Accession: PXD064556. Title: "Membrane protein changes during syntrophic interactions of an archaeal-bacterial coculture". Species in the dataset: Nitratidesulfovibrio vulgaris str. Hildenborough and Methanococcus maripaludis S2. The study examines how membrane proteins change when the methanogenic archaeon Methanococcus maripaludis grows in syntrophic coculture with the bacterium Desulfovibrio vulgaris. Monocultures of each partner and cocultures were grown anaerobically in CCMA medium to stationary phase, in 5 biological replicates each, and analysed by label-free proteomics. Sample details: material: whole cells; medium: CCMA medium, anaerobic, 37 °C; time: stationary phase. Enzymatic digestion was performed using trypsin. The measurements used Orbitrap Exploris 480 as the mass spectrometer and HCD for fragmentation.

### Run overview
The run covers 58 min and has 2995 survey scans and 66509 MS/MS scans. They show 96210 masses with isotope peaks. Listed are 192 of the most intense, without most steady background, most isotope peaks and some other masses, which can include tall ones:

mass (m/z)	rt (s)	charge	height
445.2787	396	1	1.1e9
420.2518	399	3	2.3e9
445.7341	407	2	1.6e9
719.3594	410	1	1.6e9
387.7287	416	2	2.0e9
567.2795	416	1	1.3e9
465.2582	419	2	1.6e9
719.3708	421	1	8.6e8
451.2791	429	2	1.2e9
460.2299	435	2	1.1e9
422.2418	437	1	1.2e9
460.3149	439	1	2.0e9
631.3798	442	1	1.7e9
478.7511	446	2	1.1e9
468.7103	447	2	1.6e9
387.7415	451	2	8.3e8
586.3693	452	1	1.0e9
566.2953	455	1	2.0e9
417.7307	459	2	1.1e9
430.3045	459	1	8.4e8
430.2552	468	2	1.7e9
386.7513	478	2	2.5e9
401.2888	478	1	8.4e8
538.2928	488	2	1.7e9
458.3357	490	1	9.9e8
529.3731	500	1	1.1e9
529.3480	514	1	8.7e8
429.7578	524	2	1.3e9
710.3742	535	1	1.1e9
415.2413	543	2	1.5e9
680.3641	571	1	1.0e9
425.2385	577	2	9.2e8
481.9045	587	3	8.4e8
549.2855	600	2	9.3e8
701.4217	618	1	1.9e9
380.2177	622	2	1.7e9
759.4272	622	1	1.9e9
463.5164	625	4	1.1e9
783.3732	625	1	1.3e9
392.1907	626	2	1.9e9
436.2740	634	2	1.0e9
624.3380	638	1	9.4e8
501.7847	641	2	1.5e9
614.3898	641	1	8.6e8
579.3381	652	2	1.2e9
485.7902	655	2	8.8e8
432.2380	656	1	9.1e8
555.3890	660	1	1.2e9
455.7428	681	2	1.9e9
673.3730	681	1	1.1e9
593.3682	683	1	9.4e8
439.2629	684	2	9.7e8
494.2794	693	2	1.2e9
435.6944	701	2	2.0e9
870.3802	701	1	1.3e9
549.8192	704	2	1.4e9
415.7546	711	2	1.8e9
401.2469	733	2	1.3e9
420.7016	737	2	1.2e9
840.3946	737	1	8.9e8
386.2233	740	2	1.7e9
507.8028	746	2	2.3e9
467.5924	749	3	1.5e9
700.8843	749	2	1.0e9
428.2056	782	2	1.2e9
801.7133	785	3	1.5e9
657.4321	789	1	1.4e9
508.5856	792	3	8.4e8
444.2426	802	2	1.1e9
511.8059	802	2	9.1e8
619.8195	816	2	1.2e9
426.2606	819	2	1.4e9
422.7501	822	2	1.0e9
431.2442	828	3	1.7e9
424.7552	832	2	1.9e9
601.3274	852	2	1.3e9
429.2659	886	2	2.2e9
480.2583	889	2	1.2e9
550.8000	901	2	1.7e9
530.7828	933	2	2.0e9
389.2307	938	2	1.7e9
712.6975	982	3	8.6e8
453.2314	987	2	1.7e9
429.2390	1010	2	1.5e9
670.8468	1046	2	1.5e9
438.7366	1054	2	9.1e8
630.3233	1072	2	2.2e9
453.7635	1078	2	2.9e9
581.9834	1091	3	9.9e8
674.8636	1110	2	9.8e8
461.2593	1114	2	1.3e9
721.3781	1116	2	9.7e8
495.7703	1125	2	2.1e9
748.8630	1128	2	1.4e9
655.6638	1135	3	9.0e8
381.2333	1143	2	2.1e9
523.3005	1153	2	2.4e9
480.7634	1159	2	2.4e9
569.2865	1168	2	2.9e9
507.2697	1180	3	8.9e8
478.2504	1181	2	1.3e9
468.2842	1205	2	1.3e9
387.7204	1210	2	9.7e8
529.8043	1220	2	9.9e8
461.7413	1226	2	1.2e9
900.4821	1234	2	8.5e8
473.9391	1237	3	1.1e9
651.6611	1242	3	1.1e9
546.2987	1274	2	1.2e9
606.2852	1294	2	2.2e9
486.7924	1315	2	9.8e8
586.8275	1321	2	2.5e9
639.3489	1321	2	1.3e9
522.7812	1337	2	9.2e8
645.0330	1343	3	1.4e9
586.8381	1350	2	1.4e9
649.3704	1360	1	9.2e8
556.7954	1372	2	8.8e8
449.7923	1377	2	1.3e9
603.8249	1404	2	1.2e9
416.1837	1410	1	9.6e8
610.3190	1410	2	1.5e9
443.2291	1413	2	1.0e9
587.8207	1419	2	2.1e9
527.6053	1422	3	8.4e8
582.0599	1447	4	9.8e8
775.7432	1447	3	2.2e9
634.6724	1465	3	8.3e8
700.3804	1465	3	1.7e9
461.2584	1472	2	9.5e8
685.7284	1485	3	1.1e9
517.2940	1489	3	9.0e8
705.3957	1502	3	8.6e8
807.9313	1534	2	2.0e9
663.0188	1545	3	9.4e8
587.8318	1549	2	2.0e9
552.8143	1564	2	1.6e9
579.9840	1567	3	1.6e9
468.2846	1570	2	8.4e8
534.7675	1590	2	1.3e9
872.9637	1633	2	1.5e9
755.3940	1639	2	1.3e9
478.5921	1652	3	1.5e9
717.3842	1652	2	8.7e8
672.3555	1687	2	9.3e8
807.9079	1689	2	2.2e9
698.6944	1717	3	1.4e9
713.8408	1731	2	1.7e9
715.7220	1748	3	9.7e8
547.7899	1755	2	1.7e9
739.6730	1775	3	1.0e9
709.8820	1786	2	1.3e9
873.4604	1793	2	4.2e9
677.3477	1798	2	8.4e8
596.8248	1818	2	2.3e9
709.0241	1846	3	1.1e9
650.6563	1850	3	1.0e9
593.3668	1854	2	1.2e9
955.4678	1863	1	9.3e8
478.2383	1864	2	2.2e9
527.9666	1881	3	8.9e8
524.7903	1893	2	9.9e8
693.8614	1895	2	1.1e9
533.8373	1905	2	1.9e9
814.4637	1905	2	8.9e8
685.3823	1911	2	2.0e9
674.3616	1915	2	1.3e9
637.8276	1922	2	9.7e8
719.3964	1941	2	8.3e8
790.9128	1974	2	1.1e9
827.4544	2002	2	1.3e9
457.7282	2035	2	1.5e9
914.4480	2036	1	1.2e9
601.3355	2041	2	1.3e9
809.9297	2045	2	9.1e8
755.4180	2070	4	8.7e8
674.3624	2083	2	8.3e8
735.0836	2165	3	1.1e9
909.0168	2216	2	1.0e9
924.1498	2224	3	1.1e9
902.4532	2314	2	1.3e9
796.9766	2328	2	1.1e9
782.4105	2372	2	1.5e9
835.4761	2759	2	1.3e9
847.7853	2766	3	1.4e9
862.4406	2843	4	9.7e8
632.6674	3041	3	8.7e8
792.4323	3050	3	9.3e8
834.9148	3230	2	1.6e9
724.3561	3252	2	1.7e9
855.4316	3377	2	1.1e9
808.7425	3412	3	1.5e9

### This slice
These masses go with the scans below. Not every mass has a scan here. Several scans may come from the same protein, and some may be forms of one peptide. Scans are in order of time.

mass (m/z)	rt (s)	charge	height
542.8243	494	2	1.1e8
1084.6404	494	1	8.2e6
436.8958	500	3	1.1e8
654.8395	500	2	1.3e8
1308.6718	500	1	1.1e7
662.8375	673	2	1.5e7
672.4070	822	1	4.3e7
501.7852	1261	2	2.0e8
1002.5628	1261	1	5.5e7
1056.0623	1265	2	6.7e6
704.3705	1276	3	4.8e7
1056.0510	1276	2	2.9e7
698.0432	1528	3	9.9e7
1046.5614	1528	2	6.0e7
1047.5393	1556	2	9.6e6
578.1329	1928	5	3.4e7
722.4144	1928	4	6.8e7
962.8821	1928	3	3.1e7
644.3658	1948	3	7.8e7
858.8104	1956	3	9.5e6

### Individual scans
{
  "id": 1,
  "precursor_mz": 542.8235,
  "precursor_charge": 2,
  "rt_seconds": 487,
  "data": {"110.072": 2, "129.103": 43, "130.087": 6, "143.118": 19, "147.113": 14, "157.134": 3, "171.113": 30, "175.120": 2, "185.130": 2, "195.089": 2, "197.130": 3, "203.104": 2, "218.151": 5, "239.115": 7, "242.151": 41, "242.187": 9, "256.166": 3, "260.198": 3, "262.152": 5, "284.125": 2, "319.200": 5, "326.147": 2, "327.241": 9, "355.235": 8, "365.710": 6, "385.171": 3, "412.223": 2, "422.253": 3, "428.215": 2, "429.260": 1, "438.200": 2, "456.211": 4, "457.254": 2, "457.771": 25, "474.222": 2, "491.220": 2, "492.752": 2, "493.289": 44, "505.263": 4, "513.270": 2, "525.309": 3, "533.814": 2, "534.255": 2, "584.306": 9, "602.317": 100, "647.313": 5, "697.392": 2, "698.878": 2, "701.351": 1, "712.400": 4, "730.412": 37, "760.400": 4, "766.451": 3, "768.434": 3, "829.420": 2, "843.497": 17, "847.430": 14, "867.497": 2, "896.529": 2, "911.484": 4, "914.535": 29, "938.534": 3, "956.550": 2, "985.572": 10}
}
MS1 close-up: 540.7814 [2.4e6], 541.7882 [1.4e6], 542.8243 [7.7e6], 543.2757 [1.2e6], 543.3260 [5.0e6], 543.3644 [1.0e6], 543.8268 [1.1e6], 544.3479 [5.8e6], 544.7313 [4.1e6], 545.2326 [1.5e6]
Best hit: VAALKPGETAK
Conf.: 99%
Competing matches: none
Protein: Probable periplasmic serine endoprotease DegP-like (DVU_1468, Q72C16, Nitratidesulfovibrio vulgaris)
Marked peaks: y_1-H2O at 129.103 | y_1-NH3 at 130.087 | a_2 at 143.118 | y_1 at 147.113 | int(AL-CO) at 157.134 | b_2 at 171.113 | int(AL) at 185.130 | y_2 at 218.151 | b_3 at 242.151 | int(LK) at 242.187 | int(AAL) at 256.166 | int(PGE) at 284.125 | y_3 at 319.200 | a_4 at 327.241 | b_4 at 355.235 | y_7++ at 365.710 | int(PGET) at 385.171 | int(KPGE) at 412.223 | y_8++ at 422.253 | int(PGETA) at 456.211 | y_9++ at 457.771 | y_10++ at 493.289 | y_5 at 505.263 | prec-H2O++ at 533.814 | y_6-H2O at 584.306 | y_6 at 602.317 | y_7-H2O at 712.400 | y_7 at 730.412 | b_8 at 766.451 | y_8 at 843.497 | b_9 at 867.497 | y_9-H2O at 896.529 | y_9 at 914.535 | b_10 at 938.534 | y_10 at 985.572
Probably mixed in: THSIGVGGDSR, charge 2, m/z 543.28; its peaks: y_1 at 175.120 | b_2 at 239.115 | y_2 at 262.152 | b_3 at 326.147 | y_5 at 491.220 | y_7 at 647.313 | y_8 at 760.400 | y_9 at 847.430

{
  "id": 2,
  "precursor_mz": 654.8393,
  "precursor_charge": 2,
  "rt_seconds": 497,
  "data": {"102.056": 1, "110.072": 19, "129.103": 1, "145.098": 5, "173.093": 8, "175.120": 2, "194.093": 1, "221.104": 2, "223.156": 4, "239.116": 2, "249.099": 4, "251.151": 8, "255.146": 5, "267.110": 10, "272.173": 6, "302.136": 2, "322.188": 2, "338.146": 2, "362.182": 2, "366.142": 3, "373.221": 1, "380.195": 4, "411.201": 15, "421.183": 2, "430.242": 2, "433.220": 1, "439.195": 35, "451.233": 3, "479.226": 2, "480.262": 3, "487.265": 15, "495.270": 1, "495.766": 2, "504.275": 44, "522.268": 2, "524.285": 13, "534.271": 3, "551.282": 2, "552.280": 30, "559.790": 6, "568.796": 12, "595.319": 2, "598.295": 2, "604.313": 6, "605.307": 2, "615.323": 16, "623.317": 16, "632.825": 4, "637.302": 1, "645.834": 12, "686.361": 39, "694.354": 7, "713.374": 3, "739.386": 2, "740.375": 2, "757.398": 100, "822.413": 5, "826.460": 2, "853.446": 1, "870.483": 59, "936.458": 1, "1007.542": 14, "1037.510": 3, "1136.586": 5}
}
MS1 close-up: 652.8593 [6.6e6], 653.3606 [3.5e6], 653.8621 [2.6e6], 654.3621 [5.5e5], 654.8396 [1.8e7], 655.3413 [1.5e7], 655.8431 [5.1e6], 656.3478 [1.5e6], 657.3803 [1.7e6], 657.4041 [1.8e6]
Best hit: TAEHLAAQGGTPR
Conf.: 99%
Competing matches: none
Protein: Probable periplasmic serine endoprotease DegP-like (DVU_1468, Q72C16, Nitratidesulfovibrio vulgaris)
Marked peaks: Imm-E at 102.056 | Imm-H at 110.072 | a_2 at 145.098 | b_2 at 173.093 | y_1 at 175.120 | int(HL-CO) at 223.156 | int(EH-CO) at 239.116 | int(EH-H2O) at 249.099 | int(HL) at 251.151 | y_2-NH3 at 255.146 | int(EH) at 267.110 | y_2 at 272.173 | b_3 at 302.136 | int(HLA) at 322.188 | int(AEH) at 338.146 | int(EHL-H2O) at 362.182 | y_3 at 373.221 | int(EHL) at 380.195 | a_4 at 411.201 | b_4-H2O at 421.183 | y_4 at 430.242 | b_4 at 439.195 | int(AEHL) at 451.233 | y_5 at 487.265 | y_10-H2O++ at 495.270 | y_10-NH3++ at 495.766 | y_10++ at 504.275 | a_5 at 524.285 | b_5-H2O at 534.271 | b_5 at 552.280 | y_11-H2O++ at 559.790 | y_11++ at 568.796 | a_6 at 595.319 | y_6-NH3 at 598.295 | y_12++ at 604.313 | b_6-H2O at 605.307 | y_6 at 615.323 | b_6 at 623.317 | prec-H2O++ at 645.834 | y_7 at 686.361 | b_7 at 694.354 | y_8-H2O at 739.386 | y_8-NH3 at 740.375 | y_8 at 757.398 | b_8 at 822.413 | y_9 at 870.483 | b_10 at 936.458 | y_10 at 1007.542 | b_11 at 1037.510 | y_11 at 1136.586

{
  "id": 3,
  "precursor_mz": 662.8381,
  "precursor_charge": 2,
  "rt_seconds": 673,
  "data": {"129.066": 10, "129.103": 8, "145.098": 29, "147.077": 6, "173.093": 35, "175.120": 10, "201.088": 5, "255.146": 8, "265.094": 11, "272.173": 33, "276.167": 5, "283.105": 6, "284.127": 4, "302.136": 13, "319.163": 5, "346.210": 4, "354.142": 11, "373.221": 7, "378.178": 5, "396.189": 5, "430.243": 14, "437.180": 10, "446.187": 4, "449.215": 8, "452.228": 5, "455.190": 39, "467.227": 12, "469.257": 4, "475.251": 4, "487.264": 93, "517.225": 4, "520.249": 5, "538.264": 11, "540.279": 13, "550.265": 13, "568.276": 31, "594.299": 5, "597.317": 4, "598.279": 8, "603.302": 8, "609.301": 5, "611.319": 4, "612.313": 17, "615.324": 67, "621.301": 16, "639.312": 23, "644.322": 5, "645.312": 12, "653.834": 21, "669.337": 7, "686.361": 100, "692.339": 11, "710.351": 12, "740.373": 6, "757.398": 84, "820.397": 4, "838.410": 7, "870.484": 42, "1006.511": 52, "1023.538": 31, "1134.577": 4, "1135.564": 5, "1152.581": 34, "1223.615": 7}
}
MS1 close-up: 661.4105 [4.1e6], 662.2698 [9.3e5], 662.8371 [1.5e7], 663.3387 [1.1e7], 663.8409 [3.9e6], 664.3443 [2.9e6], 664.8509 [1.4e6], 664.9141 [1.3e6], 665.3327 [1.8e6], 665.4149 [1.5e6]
Against scan 2, the neutral mass is about 16.00 Da heavier. Shared peaks include scan 2's y_2, y_3, y_4, y_5, y_6, y_7, y_8 and y_9. Moved by the same mass: scan 2's b_4 to 455.190, b_5 to 568.276, b_6 to 639.312, b_7 to 710.351, b_8 to 838.410.
Best hit: TAEH[Oxidation]LAAQGGTPR
Conf.: 90%
Competing matches: none
Protein: Probable periplasmic serine endoprotease DegP-like (DVU_1468, Q72C16, Nitratidesulfovibrio vulgaris)
Marked peaks: a_2 at 145.098 | b_2 at 173.093 | y_1 at 175.120 | int(AE) at 201.088 | y_2-NH3 at 255.146 | int(EH[Oxidation]-H2O) at 265.094 | y_2 at 272.173 | int(EH[Oxidation]) at 283.105 | b_3-H2O at 284.127 | b_3 at 302.136 | int(AEH[Oxidation]) at 354.142 | y_3 at 373.221 | int(EH[Oxidation]L-H2O) at 378.178 | int(EH[Oxidation]L) at 396.189 | y_4 at 430.243 | b_4-H2O at 437.180 | b_4 at 455.190 | int(AEH[Oxidation]L) at 467.227 | y_5-H2O at 469.257 | y_5 at 487.264 | a_5 at 540.279 | b_5-H2O at 550.265 | b_5 at 568.276 | y_6-H2O at 597.317 | y_12-H2O++ at 603.302 | a_6 at 611.319 | y_12++ at 612.313 | y_6 at 615.324 | b_6-H2O at 621.301 | b_6 at 639.312 | prec-H2O++ at 653.834 | y_7-NH3 at 669.337 | y_7 at 686.361 | b_7-H2O at 692.339 | b_7 at 710.351 | y_8-NH3 at 740.373 | y_8 at 757.398 | b_8-H2O at 820.397 | b_8 at 838.410 | y_9 at 870.484 | y_10-NH3 at 1006.511 | y_10 at 1023.538 | y_11-H2O at 1134.577 | y_11-NH3 at 1135.564 | y_11 at 1152.581 | y_12 at 1223.615

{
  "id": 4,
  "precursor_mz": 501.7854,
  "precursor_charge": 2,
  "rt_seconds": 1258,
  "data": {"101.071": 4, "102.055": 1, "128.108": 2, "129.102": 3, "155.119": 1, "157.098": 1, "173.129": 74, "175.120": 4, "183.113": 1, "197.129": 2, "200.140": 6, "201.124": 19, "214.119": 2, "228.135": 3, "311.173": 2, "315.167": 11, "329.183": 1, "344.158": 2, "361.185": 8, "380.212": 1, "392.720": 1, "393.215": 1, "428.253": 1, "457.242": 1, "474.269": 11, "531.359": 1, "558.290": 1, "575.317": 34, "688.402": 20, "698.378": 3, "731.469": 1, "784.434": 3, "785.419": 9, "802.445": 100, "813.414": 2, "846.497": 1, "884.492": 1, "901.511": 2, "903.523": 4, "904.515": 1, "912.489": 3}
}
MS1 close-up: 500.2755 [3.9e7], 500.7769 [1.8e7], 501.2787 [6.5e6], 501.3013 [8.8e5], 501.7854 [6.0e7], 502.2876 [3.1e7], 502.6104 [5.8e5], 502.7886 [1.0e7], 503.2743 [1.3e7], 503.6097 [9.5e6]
Best hit: TVNLTLGER
Conf.: 99%
Competing matches: none
Protein: Probable periplasmic serine endoprotease DegP-like (DVU_1468, Q72C16, Nitratidesulfovibrio vulgaris)
Marked peaks: Imm-E at 102.055 | a_2 at 173.129 | y_1 at 175.120 | b_2-H2O at 183.113 | int(NL-CO) at 200.140 | b_2 at 201.124 | int(VN) at 214.119 | int(NL) at 228.135 | int(NLT-H2O) at 311.173 | b_3 at 315.167 | int(NLT) at 329.183 | y_3-NH3 at 344.158 | y_3 at 361.185 | y_7-H2O++ at 392.720 | y_7-NH3++ at 393.215 | b_4 at 428.253 | y_4-NH3 at 457.242 | y_4 at 474.269 | y_5-NH3 at 558.290 | y_5 at 575.317 | y_6 at 688.402 | y_7-H2O at 784.434 | y_7-NH3 at 785.419 | y_7 at 802.445 | y_8-NH3 at 884.492 | y_8 at 901.511

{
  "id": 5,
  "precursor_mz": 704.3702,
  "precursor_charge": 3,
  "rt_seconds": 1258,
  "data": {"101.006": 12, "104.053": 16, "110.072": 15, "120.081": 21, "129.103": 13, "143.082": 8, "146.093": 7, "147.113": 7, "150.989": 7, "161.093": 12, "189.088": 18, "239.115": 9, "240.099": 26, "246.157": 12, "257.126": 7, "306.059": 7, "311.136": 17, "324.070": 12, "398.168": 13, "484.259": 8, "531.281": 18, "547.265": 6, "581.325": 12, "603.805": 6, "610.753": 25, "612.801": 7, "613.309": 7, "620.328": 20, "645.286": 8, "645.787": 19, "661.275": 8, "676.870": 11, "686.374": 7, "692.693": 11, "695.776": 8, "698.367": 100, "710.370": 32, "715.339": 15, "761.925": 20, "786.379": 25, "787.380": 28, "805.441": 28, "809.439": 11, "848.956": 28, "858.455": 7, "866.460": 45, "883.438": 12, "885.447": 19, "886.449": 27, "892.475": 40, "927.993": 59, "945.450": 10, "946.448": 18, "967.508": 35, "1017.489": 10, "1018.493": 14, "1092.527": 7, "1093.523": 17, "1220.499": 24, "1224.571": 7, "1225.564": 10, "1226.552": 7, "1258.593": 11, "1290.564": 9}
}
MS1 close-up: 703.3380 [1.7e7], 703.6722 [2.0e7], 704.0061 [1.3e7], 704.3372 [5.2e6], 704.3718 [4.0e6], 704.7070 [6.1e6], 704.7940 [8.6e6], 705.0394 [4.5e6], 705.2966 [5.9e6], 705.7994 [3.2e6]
Best hit: QQASSSLGLTVRPPNAEEAR
Conf.: 99%
Competing matches: none
Protein: Probable periplasmic serine endoprotease DegP-like (DVU_1468, Q72C16, Nitratidesulfovibrio vulgaris)
Marked peaks: b_2-H2O at 239.115 | b_2-NH3 at 240.099 | y_2 at 246.157 | b_2 at 257.126 | b_3-NH3 at 311.136 | b_4-NH3 at 398.168 | y_11++ at 620.328 | y_12++ at 676.870 | prec-H2O+++ at 698.367 | y_14++ at 761.925 | y_7 at 786.379 | y_15++ at 805.441 | y_16++ at 848.956 | y_8 at 883.438 | y_17++ at 892.475 | y_18++ at 927.993
Probably mixed in: VRSEGADAVMFGGYHPEASK, charge 3, m/z 703.34; its peaks: y_1 at 147.113 | y_5 at 531.281 | b_7 at 715.339 | b_9 at 885.447 | y_9 at 945.450

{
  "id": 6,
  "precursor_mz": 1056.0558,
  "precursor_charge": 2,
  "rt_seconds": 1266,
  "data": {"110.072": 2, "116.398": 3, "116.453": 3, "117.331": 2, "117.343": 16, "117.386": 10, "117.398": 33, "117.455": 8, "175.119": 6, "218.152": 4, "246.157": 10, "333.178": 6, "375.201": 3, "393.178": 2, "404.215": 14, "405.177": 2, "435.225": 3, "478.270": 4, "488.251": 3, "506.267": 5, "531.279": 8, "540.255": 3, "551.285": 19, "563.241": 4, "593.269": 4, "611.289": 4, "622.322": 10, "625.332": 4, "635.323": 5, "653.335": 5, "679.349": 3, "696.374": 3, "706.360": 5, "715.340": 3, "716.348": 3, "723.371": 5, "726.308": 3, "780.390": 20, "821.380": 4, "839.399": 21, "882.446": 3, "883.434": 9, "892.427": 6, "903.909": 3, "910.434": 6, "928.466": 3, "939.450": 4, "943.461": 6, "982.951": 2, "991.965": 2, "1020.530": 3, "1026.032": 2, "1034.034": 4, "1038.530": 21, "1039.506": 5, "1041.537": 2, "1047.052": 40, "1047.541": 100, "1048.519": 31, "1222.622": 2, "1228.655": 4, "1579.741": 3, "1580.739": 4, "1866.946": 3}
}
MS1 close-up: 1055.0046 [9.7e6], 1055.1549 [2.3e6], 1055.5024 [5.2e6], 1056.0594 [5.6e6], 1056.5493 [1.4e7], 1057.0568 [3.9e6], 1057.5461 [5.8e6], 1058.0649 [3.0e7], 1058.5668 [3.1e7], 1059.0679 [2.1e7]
Best hit: QQASSSLGLTVRPPNAEEAR
Conf.: 60%
Competing matches: none
Protein: Probable periplasmic serine endoprotease DegP-like (DVU_1468, Q72C16, Nitratidesulfovibrio vulgaris), if the peptide is right
Marked peaks: y_1 at 175.119 | y_2 at 246.157 | y_3 at 375.201 | y_13-H2O++ at 696.374 | y_8 at 883.434 | prec-H2O++ at 1047.052 | prec-NH3++ at 1047.541 | y_11-NH3 at 1222.622 | b_12 at 1228.655

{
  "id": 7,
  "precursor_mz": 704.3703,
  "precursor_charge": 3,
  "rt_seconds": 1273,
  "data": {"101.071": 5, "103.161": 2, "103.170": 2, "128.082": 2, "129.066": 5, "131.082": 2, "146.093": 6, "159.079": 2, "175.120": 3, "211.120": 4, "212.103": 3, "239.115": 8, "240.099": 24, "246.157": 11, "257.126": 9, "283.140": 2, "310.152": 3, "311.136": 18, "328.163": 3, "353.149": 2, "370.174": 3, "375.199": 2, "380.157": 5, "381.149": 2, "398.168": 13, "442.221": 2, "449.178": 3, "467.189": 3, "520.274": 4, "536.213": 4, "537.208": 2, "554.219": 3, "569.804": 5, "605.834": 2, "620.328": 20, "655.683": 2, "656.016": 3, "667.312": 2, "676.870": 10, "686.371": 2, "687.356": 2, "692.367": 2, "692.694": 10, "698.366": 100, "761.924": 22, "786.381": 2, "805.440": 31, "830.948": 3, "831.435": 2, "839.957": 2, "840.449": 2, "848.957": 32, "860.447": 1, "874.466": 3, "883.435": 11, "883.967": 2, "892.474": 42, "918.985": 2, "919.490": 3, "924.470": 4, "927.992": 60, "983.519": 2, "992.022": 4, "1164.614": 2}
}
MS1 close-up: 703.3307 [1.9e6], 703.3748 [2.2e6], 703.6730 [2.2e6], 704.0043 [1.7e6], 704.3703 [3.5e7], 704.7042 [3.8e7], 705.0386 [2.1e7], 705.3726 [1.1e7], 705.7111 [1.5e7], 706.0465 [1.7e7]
The same precursor as scan 5 and at about the same time. The peaks in common include scan 5's y_8, y_11++, y_12++, y_14++, y_15++, y_16++, y_17++ and y_18++.
Best hit: QQASSSLGLTVRPPNAEEAR
Conf.: 99%
Competing matches: none
Protein: Probable periplasmic serine endoprotease DegP-like (DVU_1468, Q72C16, Nitratidesulfovibrio vulgaris)
Marked peaks: a_1 at 101.071 | int(AS-CO) at 131.082 | int(AS) at 159.079 | y_1 at 175.120 | int(PN) at 212.103 | b_2-H2O at 239.115 | b_2-NH3 at 240.099 | y_2 at 246.157 | b_2 at 257.126 | int(PNA) at 283.140 | b_3-H2O at 310.152 | b_3-NH3 at 311.136 | b_3 at 328.163 | y_3 at 375.199 | b_4-NH3 at 398.168 | y_8++ at 442.221 | y_9++ at 520.274 | y_10++ at 569.804 | b_12-H2O++ at 605.834 | y_11++ at 620.328 | y_12++ at 676.870 | prec-H2O+++ at 698.366 | y_14++ at 761.924 | y_7 at 786.381 | y_15++ at 805.440 | y_16-H2O++ at 839.957 | y_16-NH3++ at 840.449 | y_16++ at 848.957 | b_17-NH3++ at 860.447 | y_8 at 883.435 | y_17-NH3++ at 883.967 | y_17++ at 892.474 | y_18-H2O++ at 918.985 | y_18-H2O++ M+1 at 919.490 | b_18-H2O++ at 924.470 | y_18++ at 927.992 | y_19++ at 992.022

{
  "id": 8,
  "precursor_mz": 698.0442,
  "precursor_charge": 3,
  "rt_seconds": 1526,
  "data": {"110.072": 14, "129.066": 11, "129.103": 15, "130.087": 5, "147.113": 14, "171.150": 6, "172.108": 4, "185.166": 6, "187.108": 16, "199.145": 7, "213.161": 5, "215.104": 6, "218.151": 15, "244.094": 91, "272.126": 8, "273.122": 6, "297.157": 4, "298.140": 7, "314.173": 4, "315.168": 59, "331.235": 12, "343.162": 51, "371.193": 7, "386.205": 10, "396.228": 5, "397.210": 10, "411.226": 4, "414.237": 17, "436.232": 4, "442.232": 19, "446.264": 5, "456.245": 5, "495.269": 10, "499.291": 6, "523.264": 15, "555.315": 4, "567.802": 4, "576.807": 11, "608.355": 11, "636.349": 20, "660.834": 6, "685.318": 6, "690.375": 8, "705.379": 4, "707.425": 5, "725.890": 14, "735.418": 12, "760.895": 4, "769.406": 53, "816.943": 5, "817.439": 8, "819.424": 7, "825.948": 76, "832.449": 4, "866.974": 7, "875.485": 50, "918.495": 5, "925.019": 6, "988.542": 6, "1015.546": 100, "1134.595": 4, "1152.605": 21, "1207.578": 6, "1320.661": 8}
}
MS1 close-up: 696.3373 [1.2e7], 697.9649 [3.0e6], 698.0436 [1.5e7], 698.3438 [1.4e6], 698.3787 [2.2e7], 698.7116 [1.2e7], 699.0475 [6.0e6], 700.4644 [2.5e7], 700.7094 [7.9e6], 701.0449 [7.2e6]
Best hit: AGDVVLSANLHPVNSTADLAK
Conf.: 99%
Competing matches: none
Protein: Probable periplasmic serine endoprotease DegP-like (DVU_1468, Q72C16, Nitratidesulfovibrio vulgaris)
Marked peaks: Imm-H at 110.072 | b_2 at 129.066 | y_1-H2O at 129.103 | y_1-NH3 at 130.087 | y_1 at 147.113 | int(VV-CO) at 171.150 | int(VL-CO) at 185.166 | int(DV-CO) at 187.108 | int(VV) at 199.145 | int(VL) at 213.161 | int(DV) at 215.104 | y_2 at 218.151 | b_3 at 244.094 | int(GDV) at 272.126 | int(SAN) at 273.122 | int(DVV) at 314.173 | a_4 at 315.168 | y_3 at 331.235 | b_4 at 343.162 | int(GDVV) at 371.193 | int(LSAN) at 386.205 | a_5 at 414.237 | int(ANLH) at 436.232 | b_5 at 442.232 | y_4 at 446.264 | y_5-H2O at 499.291 | b_6 at 555.315 | y_11-H2O++ at 567.802 | y_11++ at 576.807 | y_13++ at 690.375 | y_7 at 705.379 | y_14++ at 725.890 | y_15-NH3++ at 760.895 | y_15++ at 769.406 | y_16-H2O++ at 816.943 | y_16-NH3++ at 817.439 | y_8 at 819.424 | y_16++ at 825.948 | y_17-NH3++ at 866.974 | y_17++ at 875.485 | y_9 at 918.495 | y_18++ at 925.019 | y_10 at 1015.546 | y_11-H2O at 1134.595 | y_11 at 1152.605

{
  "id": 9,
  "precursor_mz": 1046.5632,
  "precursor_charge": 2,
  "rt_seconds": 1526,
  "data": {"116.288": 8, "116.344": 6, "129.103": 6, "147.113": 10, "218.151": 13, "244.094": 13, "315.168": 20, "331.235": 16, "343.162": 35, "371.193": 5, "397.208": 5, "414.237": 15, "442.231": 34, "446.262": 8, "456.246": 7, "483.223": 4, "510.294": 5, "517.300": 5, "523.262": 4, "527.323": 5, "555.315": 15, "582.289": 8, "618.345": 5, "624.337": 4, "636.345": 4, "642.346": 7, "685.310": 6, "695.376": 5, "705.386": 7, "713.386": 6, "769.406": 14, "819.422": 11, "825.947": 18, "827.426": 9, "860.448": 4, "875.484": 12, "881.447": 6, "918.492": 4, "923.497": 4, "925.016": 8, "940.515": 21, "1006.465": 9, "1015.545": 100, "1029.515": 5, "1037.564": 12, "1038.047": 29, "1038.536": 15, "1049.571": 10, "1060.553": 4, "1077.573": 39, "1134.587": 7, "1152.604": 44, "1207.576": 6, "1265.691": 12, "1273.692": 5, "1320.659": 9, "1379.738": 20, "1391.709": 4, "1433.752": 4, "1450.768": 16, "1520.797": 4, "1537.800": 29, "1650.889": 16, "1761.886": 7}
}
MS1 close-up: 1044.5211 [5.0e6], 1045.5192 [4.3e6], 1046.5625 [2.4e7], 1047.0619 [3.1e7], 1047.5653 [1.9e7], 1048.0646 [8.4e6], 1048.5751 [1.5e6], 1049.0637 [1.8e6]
The same neutral mass as scan 8, at another charge and at about the same time. Shared peaks include scan 8's y_8, y_9, y_10, y_11, y_15++, y_16++, y_17++ and y_18++.
Best hit: AGDVVLSANLHPVNSTADLAK
Conf.: 99%
Competing matches: none
Protein: Probable periplasmic serine endoprotease DegP-like (DVU_1468, Q72C16, Nitratidesulfovibrio vulgaris)
Marked peaks: y_1-H2O at 129.103 | y_1 at 147.113 | y_2 at 218.151 | b_3 at 244.094 | a_4 at 315.168 | y_3 at 331.235 | b_4 at 343.162 | int(GDVV) at 371.193 | a_5 at 414.237 | b_5 at 442.231 | y_4 at 446.262 | y_5 at 517.300 | a_6 at 527.323 | b_6 at 555.315 | y_6 at 618.345 | b_7-H2O at 624.337 | b_7 at 642.346 | b_8-H2O at 695.376 | y_7 at 705.386 | b_8 at 713.386 | y_15++ at 769.406 | y_8 at 819.422 | y_16++ at 825.947 | b_9 at 827.426 | y_17++ at 875.484 | b_18++ at 881.447 | y_9 at 918.492 | y_18++ at 925.016 | b_10 at 940.515 | y_10 at 1015.545 | prec-NH3++ at 1038.047 | a_11 at 1049.571 | b_11-NH3 at 1060.553 | b_11 at 1077.573 | y_11-H2O at 1134.587 | y_11 at 1152.604 | y_12 at 1265.691 | b_13 at 1273.692 | y_13 at 1379.738 | y_14-NH3 at 1433.752 | y_14 at 1450.768 | y_15 at 1537.800 | y_16 at 1650.889 | b_18 at 1761.886

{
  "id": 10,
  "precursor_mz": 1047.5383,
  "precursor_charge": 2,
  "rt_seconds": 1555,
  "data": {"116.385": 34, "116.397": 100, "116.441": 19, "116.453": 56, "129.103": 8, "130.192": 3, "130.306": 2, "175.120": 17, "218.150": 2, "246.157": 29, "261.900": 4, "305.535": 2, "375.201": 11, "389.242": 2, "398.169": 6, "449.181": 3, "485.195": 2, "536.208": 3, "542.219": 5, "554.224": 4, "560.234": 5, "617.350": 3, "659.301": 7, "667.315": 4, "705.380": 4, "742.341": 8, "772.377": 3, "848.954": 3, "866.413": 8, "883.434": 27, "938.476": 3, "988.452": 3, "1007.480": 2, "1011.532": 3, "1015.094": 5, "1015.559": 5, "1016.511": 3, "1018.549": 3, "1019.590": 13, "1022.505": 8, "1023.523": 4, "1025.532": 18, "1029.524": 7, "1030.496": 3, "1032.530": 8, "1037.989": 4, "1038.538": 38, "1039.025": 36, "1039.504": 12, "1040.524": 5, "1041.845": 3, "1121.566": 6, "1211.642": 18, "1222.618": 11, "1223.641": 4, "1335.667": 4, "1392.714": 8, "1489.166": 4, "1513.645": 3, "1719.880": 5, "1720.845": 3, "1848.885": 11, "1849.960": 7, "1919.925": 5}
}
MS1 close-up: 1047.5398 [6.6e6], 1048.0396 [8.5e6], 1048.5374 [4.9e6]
Compared with scan 5, the neutral mass is about 17.03 Da lighter. The peaks in common include scan 5's y_2, y_8 and y_16++.
Best hit: [Gln->pyro-Glu]-QQASSSLGLTVRPPNAEEAR
Conf.: 90%
Competing matches: none
Protein: Probable periplasmic serine endoprotease DegP-like (DVU_1468, Q72C16, Nitratidesulfovibrio vulgaris)
Marked peaks: y_1 at 175.120 | y_2 at 246.157 | y_3 at 375.201 | b_4 at 398.169 | b_5 at 485.195 | b_6-H2O at 554.224 | b_7-H2O at 667.315 | y_13++ at 705.380 | b_8 at 742.341 | y_16++ at 848.954 | y_8-NH3 at 866.413 | y_8 at 883.434 | y_9-NH3 at 1022.505 | prec-H2O++ at 1038.538 | prec-NH3++ at 1039.025 | y_10-NH3 at 1121.566 | b_12 at 1211.642 | y_11-NH3 at 1222.618 | y_13-NH3 at 1392.714 | b_17 at 1719.880

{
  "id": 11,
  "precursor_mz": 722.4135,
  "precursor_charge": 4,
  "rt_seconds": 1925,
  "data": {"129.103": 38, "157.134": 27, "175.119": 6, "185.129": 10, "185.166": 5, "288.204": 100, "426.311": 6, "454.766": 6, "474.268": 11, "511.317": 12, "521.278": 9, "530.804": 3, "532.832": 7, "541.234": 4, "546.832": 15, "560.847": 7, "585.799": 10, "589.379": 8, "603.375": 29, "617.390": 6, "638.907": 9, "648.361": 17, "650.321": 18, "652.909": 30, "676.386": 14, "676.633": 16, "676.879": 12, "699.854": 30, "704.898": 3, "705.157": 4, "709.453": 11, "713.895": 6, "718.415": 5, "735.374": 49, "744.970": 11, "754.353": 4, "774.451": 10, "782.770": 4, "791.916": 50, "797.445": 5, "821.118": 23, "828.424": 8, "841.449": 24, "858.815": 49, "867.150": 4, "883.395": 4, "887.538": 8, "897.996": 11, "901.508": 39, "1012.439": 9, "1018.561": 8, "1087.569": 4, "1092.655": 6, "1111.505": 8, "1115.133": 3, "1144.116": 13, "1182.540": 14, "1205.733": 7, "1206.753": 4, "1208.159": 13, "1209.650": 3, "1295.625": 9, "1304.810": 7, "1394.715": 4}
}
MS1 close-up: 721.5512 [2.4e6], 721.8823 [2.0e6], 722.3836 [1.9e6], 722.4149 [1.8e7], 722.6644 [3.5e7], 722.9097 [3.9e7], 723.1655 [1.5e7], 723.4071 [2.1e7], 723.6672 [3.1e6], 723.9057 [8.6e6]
Best hit: ALKLDRPQGLLVIAVEEGRPAADADIR
Conf.: 99%
Competing matches: none
Protein: Probable periplasmic serine endoprotease DegP-like (DVU_1468, Q72C16, Nitratidesulfovibrio vulgaris)
Marked peaks: a_2 at 157.134 | y_1 at 175.119 | b_2 at 185.129 | y_2 at 288.204 | b_4 at 426.311 | y_4 at 474.268 | y_10++ at 521.278 | b_10++ at 546.832 | y_11++ at 585.799 | b_11++ at 603.375 | y_12++ at 650.321 | b_12++ at 652.909 | y_25++++ at 676.386 | y_25++++ M+1 at 676.633 | y_25++++ M+2 at 676.879 | y_13++ at 699.854 | b_13++ at 709.453 | y_14++ at 735.374 | b_14++ at 744.970 | y_22+++ at 782.770 | y_15++ at 791.916 | y_23+++ at 821.118 | y_8 at 828.424 | y_16++ at 841.449 | y_24+++ at 858.815 | b_25+++ at 867.150 | y_17++ at 897.996 | y_25+++ at 901.508 | b_10 at 1092.655 | b_11 at 1205.733 | b_12 at 1304.810

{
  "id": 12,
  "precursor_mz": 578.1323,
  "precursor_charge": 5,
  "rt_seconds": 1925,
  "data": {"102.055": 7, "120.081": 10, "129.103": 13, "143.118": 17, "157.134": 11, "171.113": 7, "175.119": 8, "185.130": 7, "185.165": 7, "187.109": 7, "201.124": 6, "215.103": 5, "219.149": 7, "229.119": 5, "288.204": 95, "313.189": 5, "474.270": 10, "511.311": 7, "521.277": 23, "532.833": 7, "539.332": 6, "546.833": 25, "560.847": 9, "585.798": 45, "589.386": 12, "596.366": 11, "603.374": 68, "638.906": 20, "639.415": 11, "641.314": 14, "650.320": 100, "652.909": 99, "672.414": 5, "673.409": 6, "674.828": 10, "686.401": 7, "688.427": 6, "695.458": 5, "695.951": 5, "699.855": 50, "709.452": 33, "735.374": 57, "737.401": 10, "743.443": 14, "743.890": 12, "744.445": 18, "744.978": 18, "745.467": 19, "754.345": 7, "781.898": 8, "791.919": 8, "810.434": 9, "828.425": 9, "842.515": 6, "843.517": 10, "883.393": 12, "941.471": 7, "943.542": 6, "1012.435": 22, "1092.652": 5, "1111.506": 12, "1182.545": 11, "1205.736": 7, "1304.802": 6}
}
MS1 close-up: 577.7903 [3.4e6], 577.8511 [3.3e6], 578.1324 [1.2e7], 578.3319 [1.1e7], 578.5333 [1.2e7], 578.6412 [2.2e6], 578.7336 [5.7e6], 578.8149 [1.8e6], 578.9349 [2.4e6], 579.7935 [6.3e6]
The same neutral mass as scan 11, in a different charge state and at about the same time. Recurring here: that scan's y_4, y_8, y_10++, y_11++, y_12++, y_13++, y_14++ and y_15++.
Best hit: ALKLDRPQGLLVIAVEEGRPAADADIR
Conf.: 99%
Competing matches: none
Protein: Probable periplasmic serine endoprotease DegP-like (DVU_1468, Q72C16, Nitratidesulfovibrio vulgaris)
Marked peaks: Imm-E at 102.055 | int(GL-CO) at 143.118 | a_2 at 157.134 | int(GL) at 171.113 | y_1 at 175.119 | b_2 at 185.130 | int(LD-CO) at 201.124 | int(LD) at 229.119 | y_2 at 288.204 | y_4 at 474.270 | y_10++ at 521.277 | b_10++ at 546.833 | y_11++ at 585.798 | b_11++ at 603.374 | y_12-H2O++ at 641.314 | y_12++ at 650.320 | b_12++ at 652.909 | y_13++ at 699.855 | b_13++ at 709.452 | y_14++ at 735.374 | y_15++ at 791.919 | y_8 at 828.425 | b_18-NH3++ at 943.542 | b_10 at 1092.652 | b_11 at 1205.736 | b_12 at 1304.802

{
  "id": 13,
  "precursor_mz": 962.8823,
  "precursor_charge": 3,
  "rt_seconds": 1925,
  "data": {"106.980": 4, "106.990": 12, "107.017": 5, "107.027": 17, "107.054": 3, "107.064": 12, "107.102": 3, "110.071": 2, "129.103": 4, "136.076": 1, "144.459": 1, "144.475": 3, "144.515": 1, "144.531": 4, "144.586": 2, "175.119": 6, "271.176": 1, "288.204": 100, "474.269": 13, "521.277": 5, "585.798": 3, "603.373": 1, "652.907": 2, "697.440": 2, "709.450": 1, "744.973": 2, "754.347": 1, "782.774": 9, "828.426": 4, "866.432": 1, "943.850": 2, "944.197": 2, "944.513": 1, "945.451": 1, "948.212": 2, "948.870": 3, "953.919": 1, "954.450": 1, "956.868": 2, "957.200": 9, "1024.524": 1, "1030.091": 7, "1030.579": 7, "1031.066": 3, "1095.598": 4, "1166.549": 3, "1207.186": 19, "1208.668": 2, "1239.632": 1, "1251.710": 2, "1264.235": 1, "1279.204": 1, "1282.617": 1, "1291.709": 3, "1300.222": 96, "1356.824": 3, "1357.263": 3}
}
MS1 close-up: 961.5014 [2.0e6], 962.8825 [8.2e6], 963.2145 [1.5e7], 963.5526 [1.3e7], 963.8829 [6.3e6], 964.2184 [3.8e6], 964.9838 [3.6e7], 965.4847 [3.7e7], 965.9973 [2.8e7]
Same neutral mass as scan 12, at another charge and at about the same time. Shared peaks include that scan's b_12++, b_13++, y_1, y_2, y_4, y_8, y_10++ and y_11++.
Best hit: ALKLDRPQGLLVIAVEEGRPAADADIR
Conf.: 90%
Competing matches: none
Protein: Probable periplasmic serine endoprotease DegP-like (DVU_1468, Q72C16, Nitratidesulfovibrio vulgaris)
Marked peaks: y_1 at 175.119 | y_2-NH3 at 271.176 | y_2 at 288.204 | y_4 at 474.269 | y_10++ at 521.277 | y_11++ at 585.798 | b_11++ at 603.373 | b_12++ at 652.907 | b_6 at 697.440 | b_13++ at 709.450 | b_14++ at 744.973 | y_8 at 828.426 | prec-H2O+++ at 956.868 | prec-NH3+++ at 957.200 | y_10-NH3 at 1024.524 | y_21++ at 1095.598 | b_23++ at 1207.186 | y_24-NH3++ at 1279.204 | y_12-NH3 at 1282.617 | b_25-NH3++ at 1291.709 | b_25++ at 1300.222

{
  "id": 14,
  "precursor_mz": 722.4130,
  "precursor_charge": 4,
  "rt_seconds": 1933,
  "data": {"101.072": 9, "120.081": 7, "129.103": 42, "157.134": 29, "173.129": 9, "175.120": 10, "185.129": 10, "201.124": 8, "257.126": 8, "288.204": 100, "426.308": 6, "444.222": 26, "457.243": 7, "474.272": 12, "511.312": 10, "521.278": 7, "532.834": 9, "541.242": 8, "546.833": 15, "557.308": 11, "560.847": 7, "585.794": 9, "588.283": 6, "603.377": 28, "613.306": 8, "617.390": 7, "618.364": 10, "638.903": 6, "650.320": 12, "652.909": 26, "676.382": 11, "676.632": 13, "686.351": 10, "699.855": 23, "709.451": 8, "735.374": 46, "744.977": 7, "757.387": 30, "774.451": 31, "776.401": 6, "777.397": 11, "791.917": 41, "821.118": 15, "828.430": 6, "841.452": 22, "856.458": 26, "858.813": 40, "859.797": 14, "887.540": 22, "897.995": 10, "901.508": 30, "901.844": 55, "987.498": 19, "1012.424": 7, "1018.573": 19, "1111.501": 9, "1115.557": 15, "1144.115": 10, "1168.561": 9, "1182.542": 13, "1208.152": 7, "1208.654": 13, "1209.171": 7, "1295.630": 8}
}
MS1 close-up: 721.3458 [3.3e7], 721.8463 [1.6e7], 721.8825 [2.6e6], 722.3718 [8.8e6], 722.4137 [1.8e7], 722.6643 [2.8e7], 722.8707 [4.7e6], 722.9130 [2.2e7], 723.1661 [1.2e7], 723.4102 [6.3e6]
The same precursor as scan 11 and at about the same time. Recurring here: that scan's y_14++, y_15++, y_16++, y_17++, y_23+++, y_24+++, y_25+++ and y_25++++.
Best hit: ALKLDRPQGLLVIAVEEGRPAADADIR
Conf.: 98%
Competing matches: none
Protein: Probable periplasmic serine endoprotease DegP-like (DVU_1468, Q72C16, Nitratidesulfovibrio vulgaris)
Marked peaks: Imm-Q at 101.072 | a_2 at 157.134 | y_1 at 175.120 | b_2 at 185.129 | y_2 at 288.204 | b_4 at 426.308 | y_4-NH3 at 457.243 | y_4 at 474.272 | y_10++ at 521.278 | b_10++ at 546.833 | y_11++ at 585.794 | b_11++ at 603.377 | y_12++ at 650.320 | b_12++ at 652.909 | y_25++++ at 676.382 | y_25++++ M+1 at 676.632 | y_13++ at 699.855 | b_13++ at 709.451 | y_14++ at 735.374 | b_14++ at 744.977 | y_15++ at 791.917 | y_23+++ at 821.118 | y_8 at 828.430 | y_16++ at 841.452 | y_24+++ at 858.813 | y_17++ at 897.995 | y_25+++ at 901.508 | y_25+++ M+1 at 901.844
Probably mixed in: SLQQMVAELPGDR, charge 2, m/z 722.37; its peaks: b_2 at 201.124 | y_4 at 444.222 | y_5 at 557.308 | b_5 at 588.283 | y_6 at 686.351 | y_7 at 757.387 | y_8 at 856.458 | y_9 at 987.498 | y_10 at 1115.557

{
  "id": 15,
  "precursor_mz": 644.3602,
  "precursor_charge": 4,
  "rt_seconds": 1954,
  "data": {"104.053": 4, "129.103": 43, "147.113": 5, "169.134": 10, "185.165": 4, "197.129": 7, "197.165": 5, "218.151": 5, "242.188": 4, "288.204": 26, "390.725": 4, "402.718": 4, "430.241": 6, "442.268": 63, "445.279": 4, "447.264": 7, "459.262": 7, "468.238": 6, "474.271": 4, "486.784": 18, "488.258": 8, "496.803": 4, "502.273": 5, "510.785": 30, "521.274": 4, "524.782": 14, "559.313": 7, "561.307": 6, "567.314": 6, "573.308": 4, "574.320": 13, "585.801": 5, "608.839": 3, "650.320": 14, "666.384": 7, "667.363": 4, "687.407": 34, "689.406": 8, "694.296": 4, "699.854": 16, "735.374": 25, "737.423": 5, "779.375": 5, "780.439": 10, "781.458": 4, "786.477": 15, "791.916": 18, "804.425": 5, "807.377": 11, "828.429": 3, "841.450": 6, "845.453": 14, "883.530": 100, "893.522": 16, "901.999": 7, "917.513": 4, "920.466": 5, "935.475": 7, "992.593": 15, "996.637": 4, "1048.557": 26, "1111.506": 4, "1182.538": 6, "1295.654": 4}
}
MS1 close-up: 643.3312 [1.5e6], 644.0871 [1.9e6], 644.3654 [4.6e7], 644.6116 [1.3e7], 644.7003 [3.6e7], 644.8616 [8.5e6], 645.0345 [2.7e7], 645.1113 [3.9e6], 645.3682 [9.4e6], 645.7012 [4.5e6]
Relative to scan 14, the neutral mass is about 312.21 Da lighter. The peaks in common include scan 14's y_8, y_10++, y_11++, y_12++, y_13++, y_14++, y_15++ and y_16++. Shifted by that mass, divided by the ion's charge: scan 14's b_10++ to 390.725 (b_7++ here), b_11++ to 447.264 (b_8++ here), b_12++ to 496.803 (b_9++ here).
Best hit: LDRPQGLLVIAVEEGRPAADADIR
Conf.: 99%
Competing matches: none
Protein: Probable periplasmic serine endoprotease DegP-like (DVU_1468, Q72C16, Nitratidesulfovibrio vulgaris)
Marked peaks: y_2 at 288.204 | b_7++ at 390.725 | b_8++ at 447.264 | y_4 at 474.271 | b_9++ at 496.803 | y_10++ at 521.274 | y_16+++ at 561.307 | y_11++ at 585.801 | y_12++ at 650.320 | b_6 at 667.363 | y_13++ at 699.854 | y_14++ at 735.374 | b_7 at 780.439 | y_15++ at 791.916 | y_8 at 828.429 | y_16++ at 841.450 | b_8 at 893.522 | b_9 at 992.593
Probably mixed in: KISTMKDMLPVLEQVAK, charge 3, m/z 644.37; its peaks: y_1 at 147.113 | y_2 at 218.151 | b_2 at 242.188 | y_4 at 445.279 | y_5 at 574.320 | y_6 at 687.407 | b_6 at 689.406 | y_7 at 786.477 | y_8 at 883.530 | b_8 at 935.475 | b_9 at 1048.557

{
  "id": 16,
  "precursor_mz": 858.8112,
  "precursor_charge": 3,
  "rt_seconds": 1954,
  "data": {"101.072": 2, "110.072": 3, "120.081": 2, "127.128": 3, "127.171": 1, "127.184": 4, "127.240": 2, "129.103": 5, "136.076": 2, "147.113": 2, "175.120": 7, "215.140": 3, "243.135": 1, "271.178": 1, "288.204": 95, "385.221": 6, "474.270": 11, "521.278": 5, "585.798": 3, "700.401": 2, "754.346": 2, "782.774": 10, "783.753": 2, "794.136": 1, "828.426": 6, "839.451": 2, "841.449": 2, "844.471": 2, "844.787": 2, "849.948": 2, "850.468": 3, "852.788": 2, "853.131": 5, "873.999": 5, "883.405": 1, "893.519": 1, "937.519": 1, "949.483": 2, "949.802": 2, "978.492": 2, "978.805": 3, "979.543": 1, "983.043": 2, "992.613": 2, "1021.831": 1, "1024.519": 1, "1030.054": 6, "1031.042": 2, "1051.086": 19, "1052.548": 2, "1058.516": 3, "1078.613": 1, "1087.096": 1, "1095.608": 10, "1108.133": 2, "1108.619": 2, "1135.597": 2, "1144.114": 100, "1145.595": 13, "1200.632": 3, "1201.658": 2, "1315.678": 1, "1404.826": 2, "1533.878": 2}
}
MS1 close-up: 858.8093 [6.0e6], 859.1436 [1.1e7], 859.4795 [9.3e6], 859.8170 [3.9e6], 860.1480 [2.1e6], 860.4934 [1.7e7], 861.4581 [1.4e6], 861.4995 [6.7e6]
The same neutral mass as scan 15, at another charge and at about the same time. Recurring here: scan 15's b_8, y_2, y_4, y_8, y_10++, y_11++ and y_16++.
Best hit: LDRPQGLLVIAVEEGRPAADADIR
Conf.: 90%
Competing matches: none
Protein: Probable periplasmic serine endoprotease DegP-like (DVU_1468, Q72C16, Nitratidesulfovibrio vulgaris)
Marked peaks: Imm-Q at 101.072 | y_1 at 175.120 | y_2-NH3 at 271.178 | y_2 at 288.204 | b_3 at 385.221 | y_4 at 474.270 | y_10++ at 521.278 | y_11++ at 585.798 | y_22+++ at 782.774 | y_8 at 828.426 | y_16++ at 841.449 | prec-NH3+++ at 853.131 | b_16++ at 873.999 | b_8 at 893.519 | y_19++ at 983.043 | y_10-NH3 at 1024.519 | b_20++ at 1051.086 | y_21-NH3++ at 1087.096 | y_21++ at 1095.608 | b_22-NH3++ at 1135.597 | b_22++ at 1144.114 | b_13 at 1404.826 | b_14 at 1533.878

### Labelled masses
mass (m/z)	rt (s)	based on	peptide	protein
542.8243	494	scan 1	VAALKPGETAK	Probable periplasmic serine endoprotease DegP-like (Q72C16)
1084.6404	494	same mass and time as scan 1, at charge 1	VAALKPGETAK	Probable periplasmic serine endoprotease DegP-like (Q72C16)
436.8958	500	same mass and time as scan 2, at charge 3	TAEHLAAQGGTPR	Probable periplasmic serine endoprotease DegP-like (Q72C16)
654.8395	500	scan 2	TAEHLAAQGGTPR	Probable periplasmic serine endoprotease DegP-like (Q72C16)
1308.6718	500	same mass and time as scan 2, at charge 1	TAEHLAAQGGTPR	Probable periplasmic serine endoprotease DegP-like (Q72C16)
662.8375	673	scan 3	TAEH[Oxidation]LAAQGGTPR	Probable periplasmic serine endoprotease DegP-like (Q72C16)
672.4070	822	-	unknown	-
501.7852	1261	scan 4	TVNLTLGER	Probable periplasmic serine endoprotease DegP-like (Q72C16)
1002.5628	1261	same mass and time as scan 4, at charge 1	TVNLTLGER	Probable periplasmic serine endoprotease DegP-like (Q72C16)
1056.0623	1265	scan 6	QQASSSLGLTVRPPNAEEAR (uncertain)	Probable periplasmic serine endoprotease DegP-like (Q72C16), if the peptide is right
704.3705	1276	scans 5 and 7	QQASSSLGLTVRPPNAEEAR	Probable periplasmic serine endoprotease DegP-like (Q72C16)
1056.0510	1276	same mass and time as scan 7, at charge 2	QQASSSLGLTVRPPNAEEAR	Probable periplasmic serine endoprotease DegP-like (Q72C16)
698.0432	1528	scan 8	AGDVVLSANLHPVNSTADLAK	Probable periplasmic serine endoprotease DegP-like (Q72C16)
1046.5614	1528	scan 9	AGDVVLSANLHPVNSTADLAK	Probable periplasmic serine endoprotease DegP-like (Q72C16)
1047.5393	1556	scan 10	[Gln->pyro-Glu]-QQASSSLGLTVRPPNAEEAR	Probable periplasmic serine endoprotease DegP-like (Q72C16)
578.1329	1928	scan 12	ALKLDRPQGLLVIAVEEGRPAADADIR	Probable periplasmic serine endoprotease DegP-like (Q72C16)
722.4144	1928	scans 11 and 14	ALKLDRPQGLLVIAVEEGRPAADADIR	Probable periplasmic serine endoprotease DegP-like (Q72C16)
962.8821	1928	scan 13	ALKLDRPQGLLVIAVEEGRPAADADIR	Probable periplasmic serine endoprotease DegP-like (Q72C16)
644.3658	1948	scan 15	LDRPQGLLVIAVEEGRPAADADIR	Probable periplasmic serine endoprotease DegP-like (Q72C16)
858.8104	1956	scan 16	LDRPQGLLVIAVEEGRPAADADIR	Probable periplasmic serine endoprotease DegP-like (Q72C16)

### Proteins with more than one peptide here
- Scans 1, 2, 3, 4, 5, 7, 8, 9, 10, 11, 12, 13, 14, 15 and 16: 7 peptides of Probable periplasmic serine endoprotease DegP-like (DVU_1468, Q72C16, Nitratidesulfovibrio vulgaris). These scans cover residues 333-343, 354-375 and 382-449 of its 482 residues. Scan 6 may belong here too.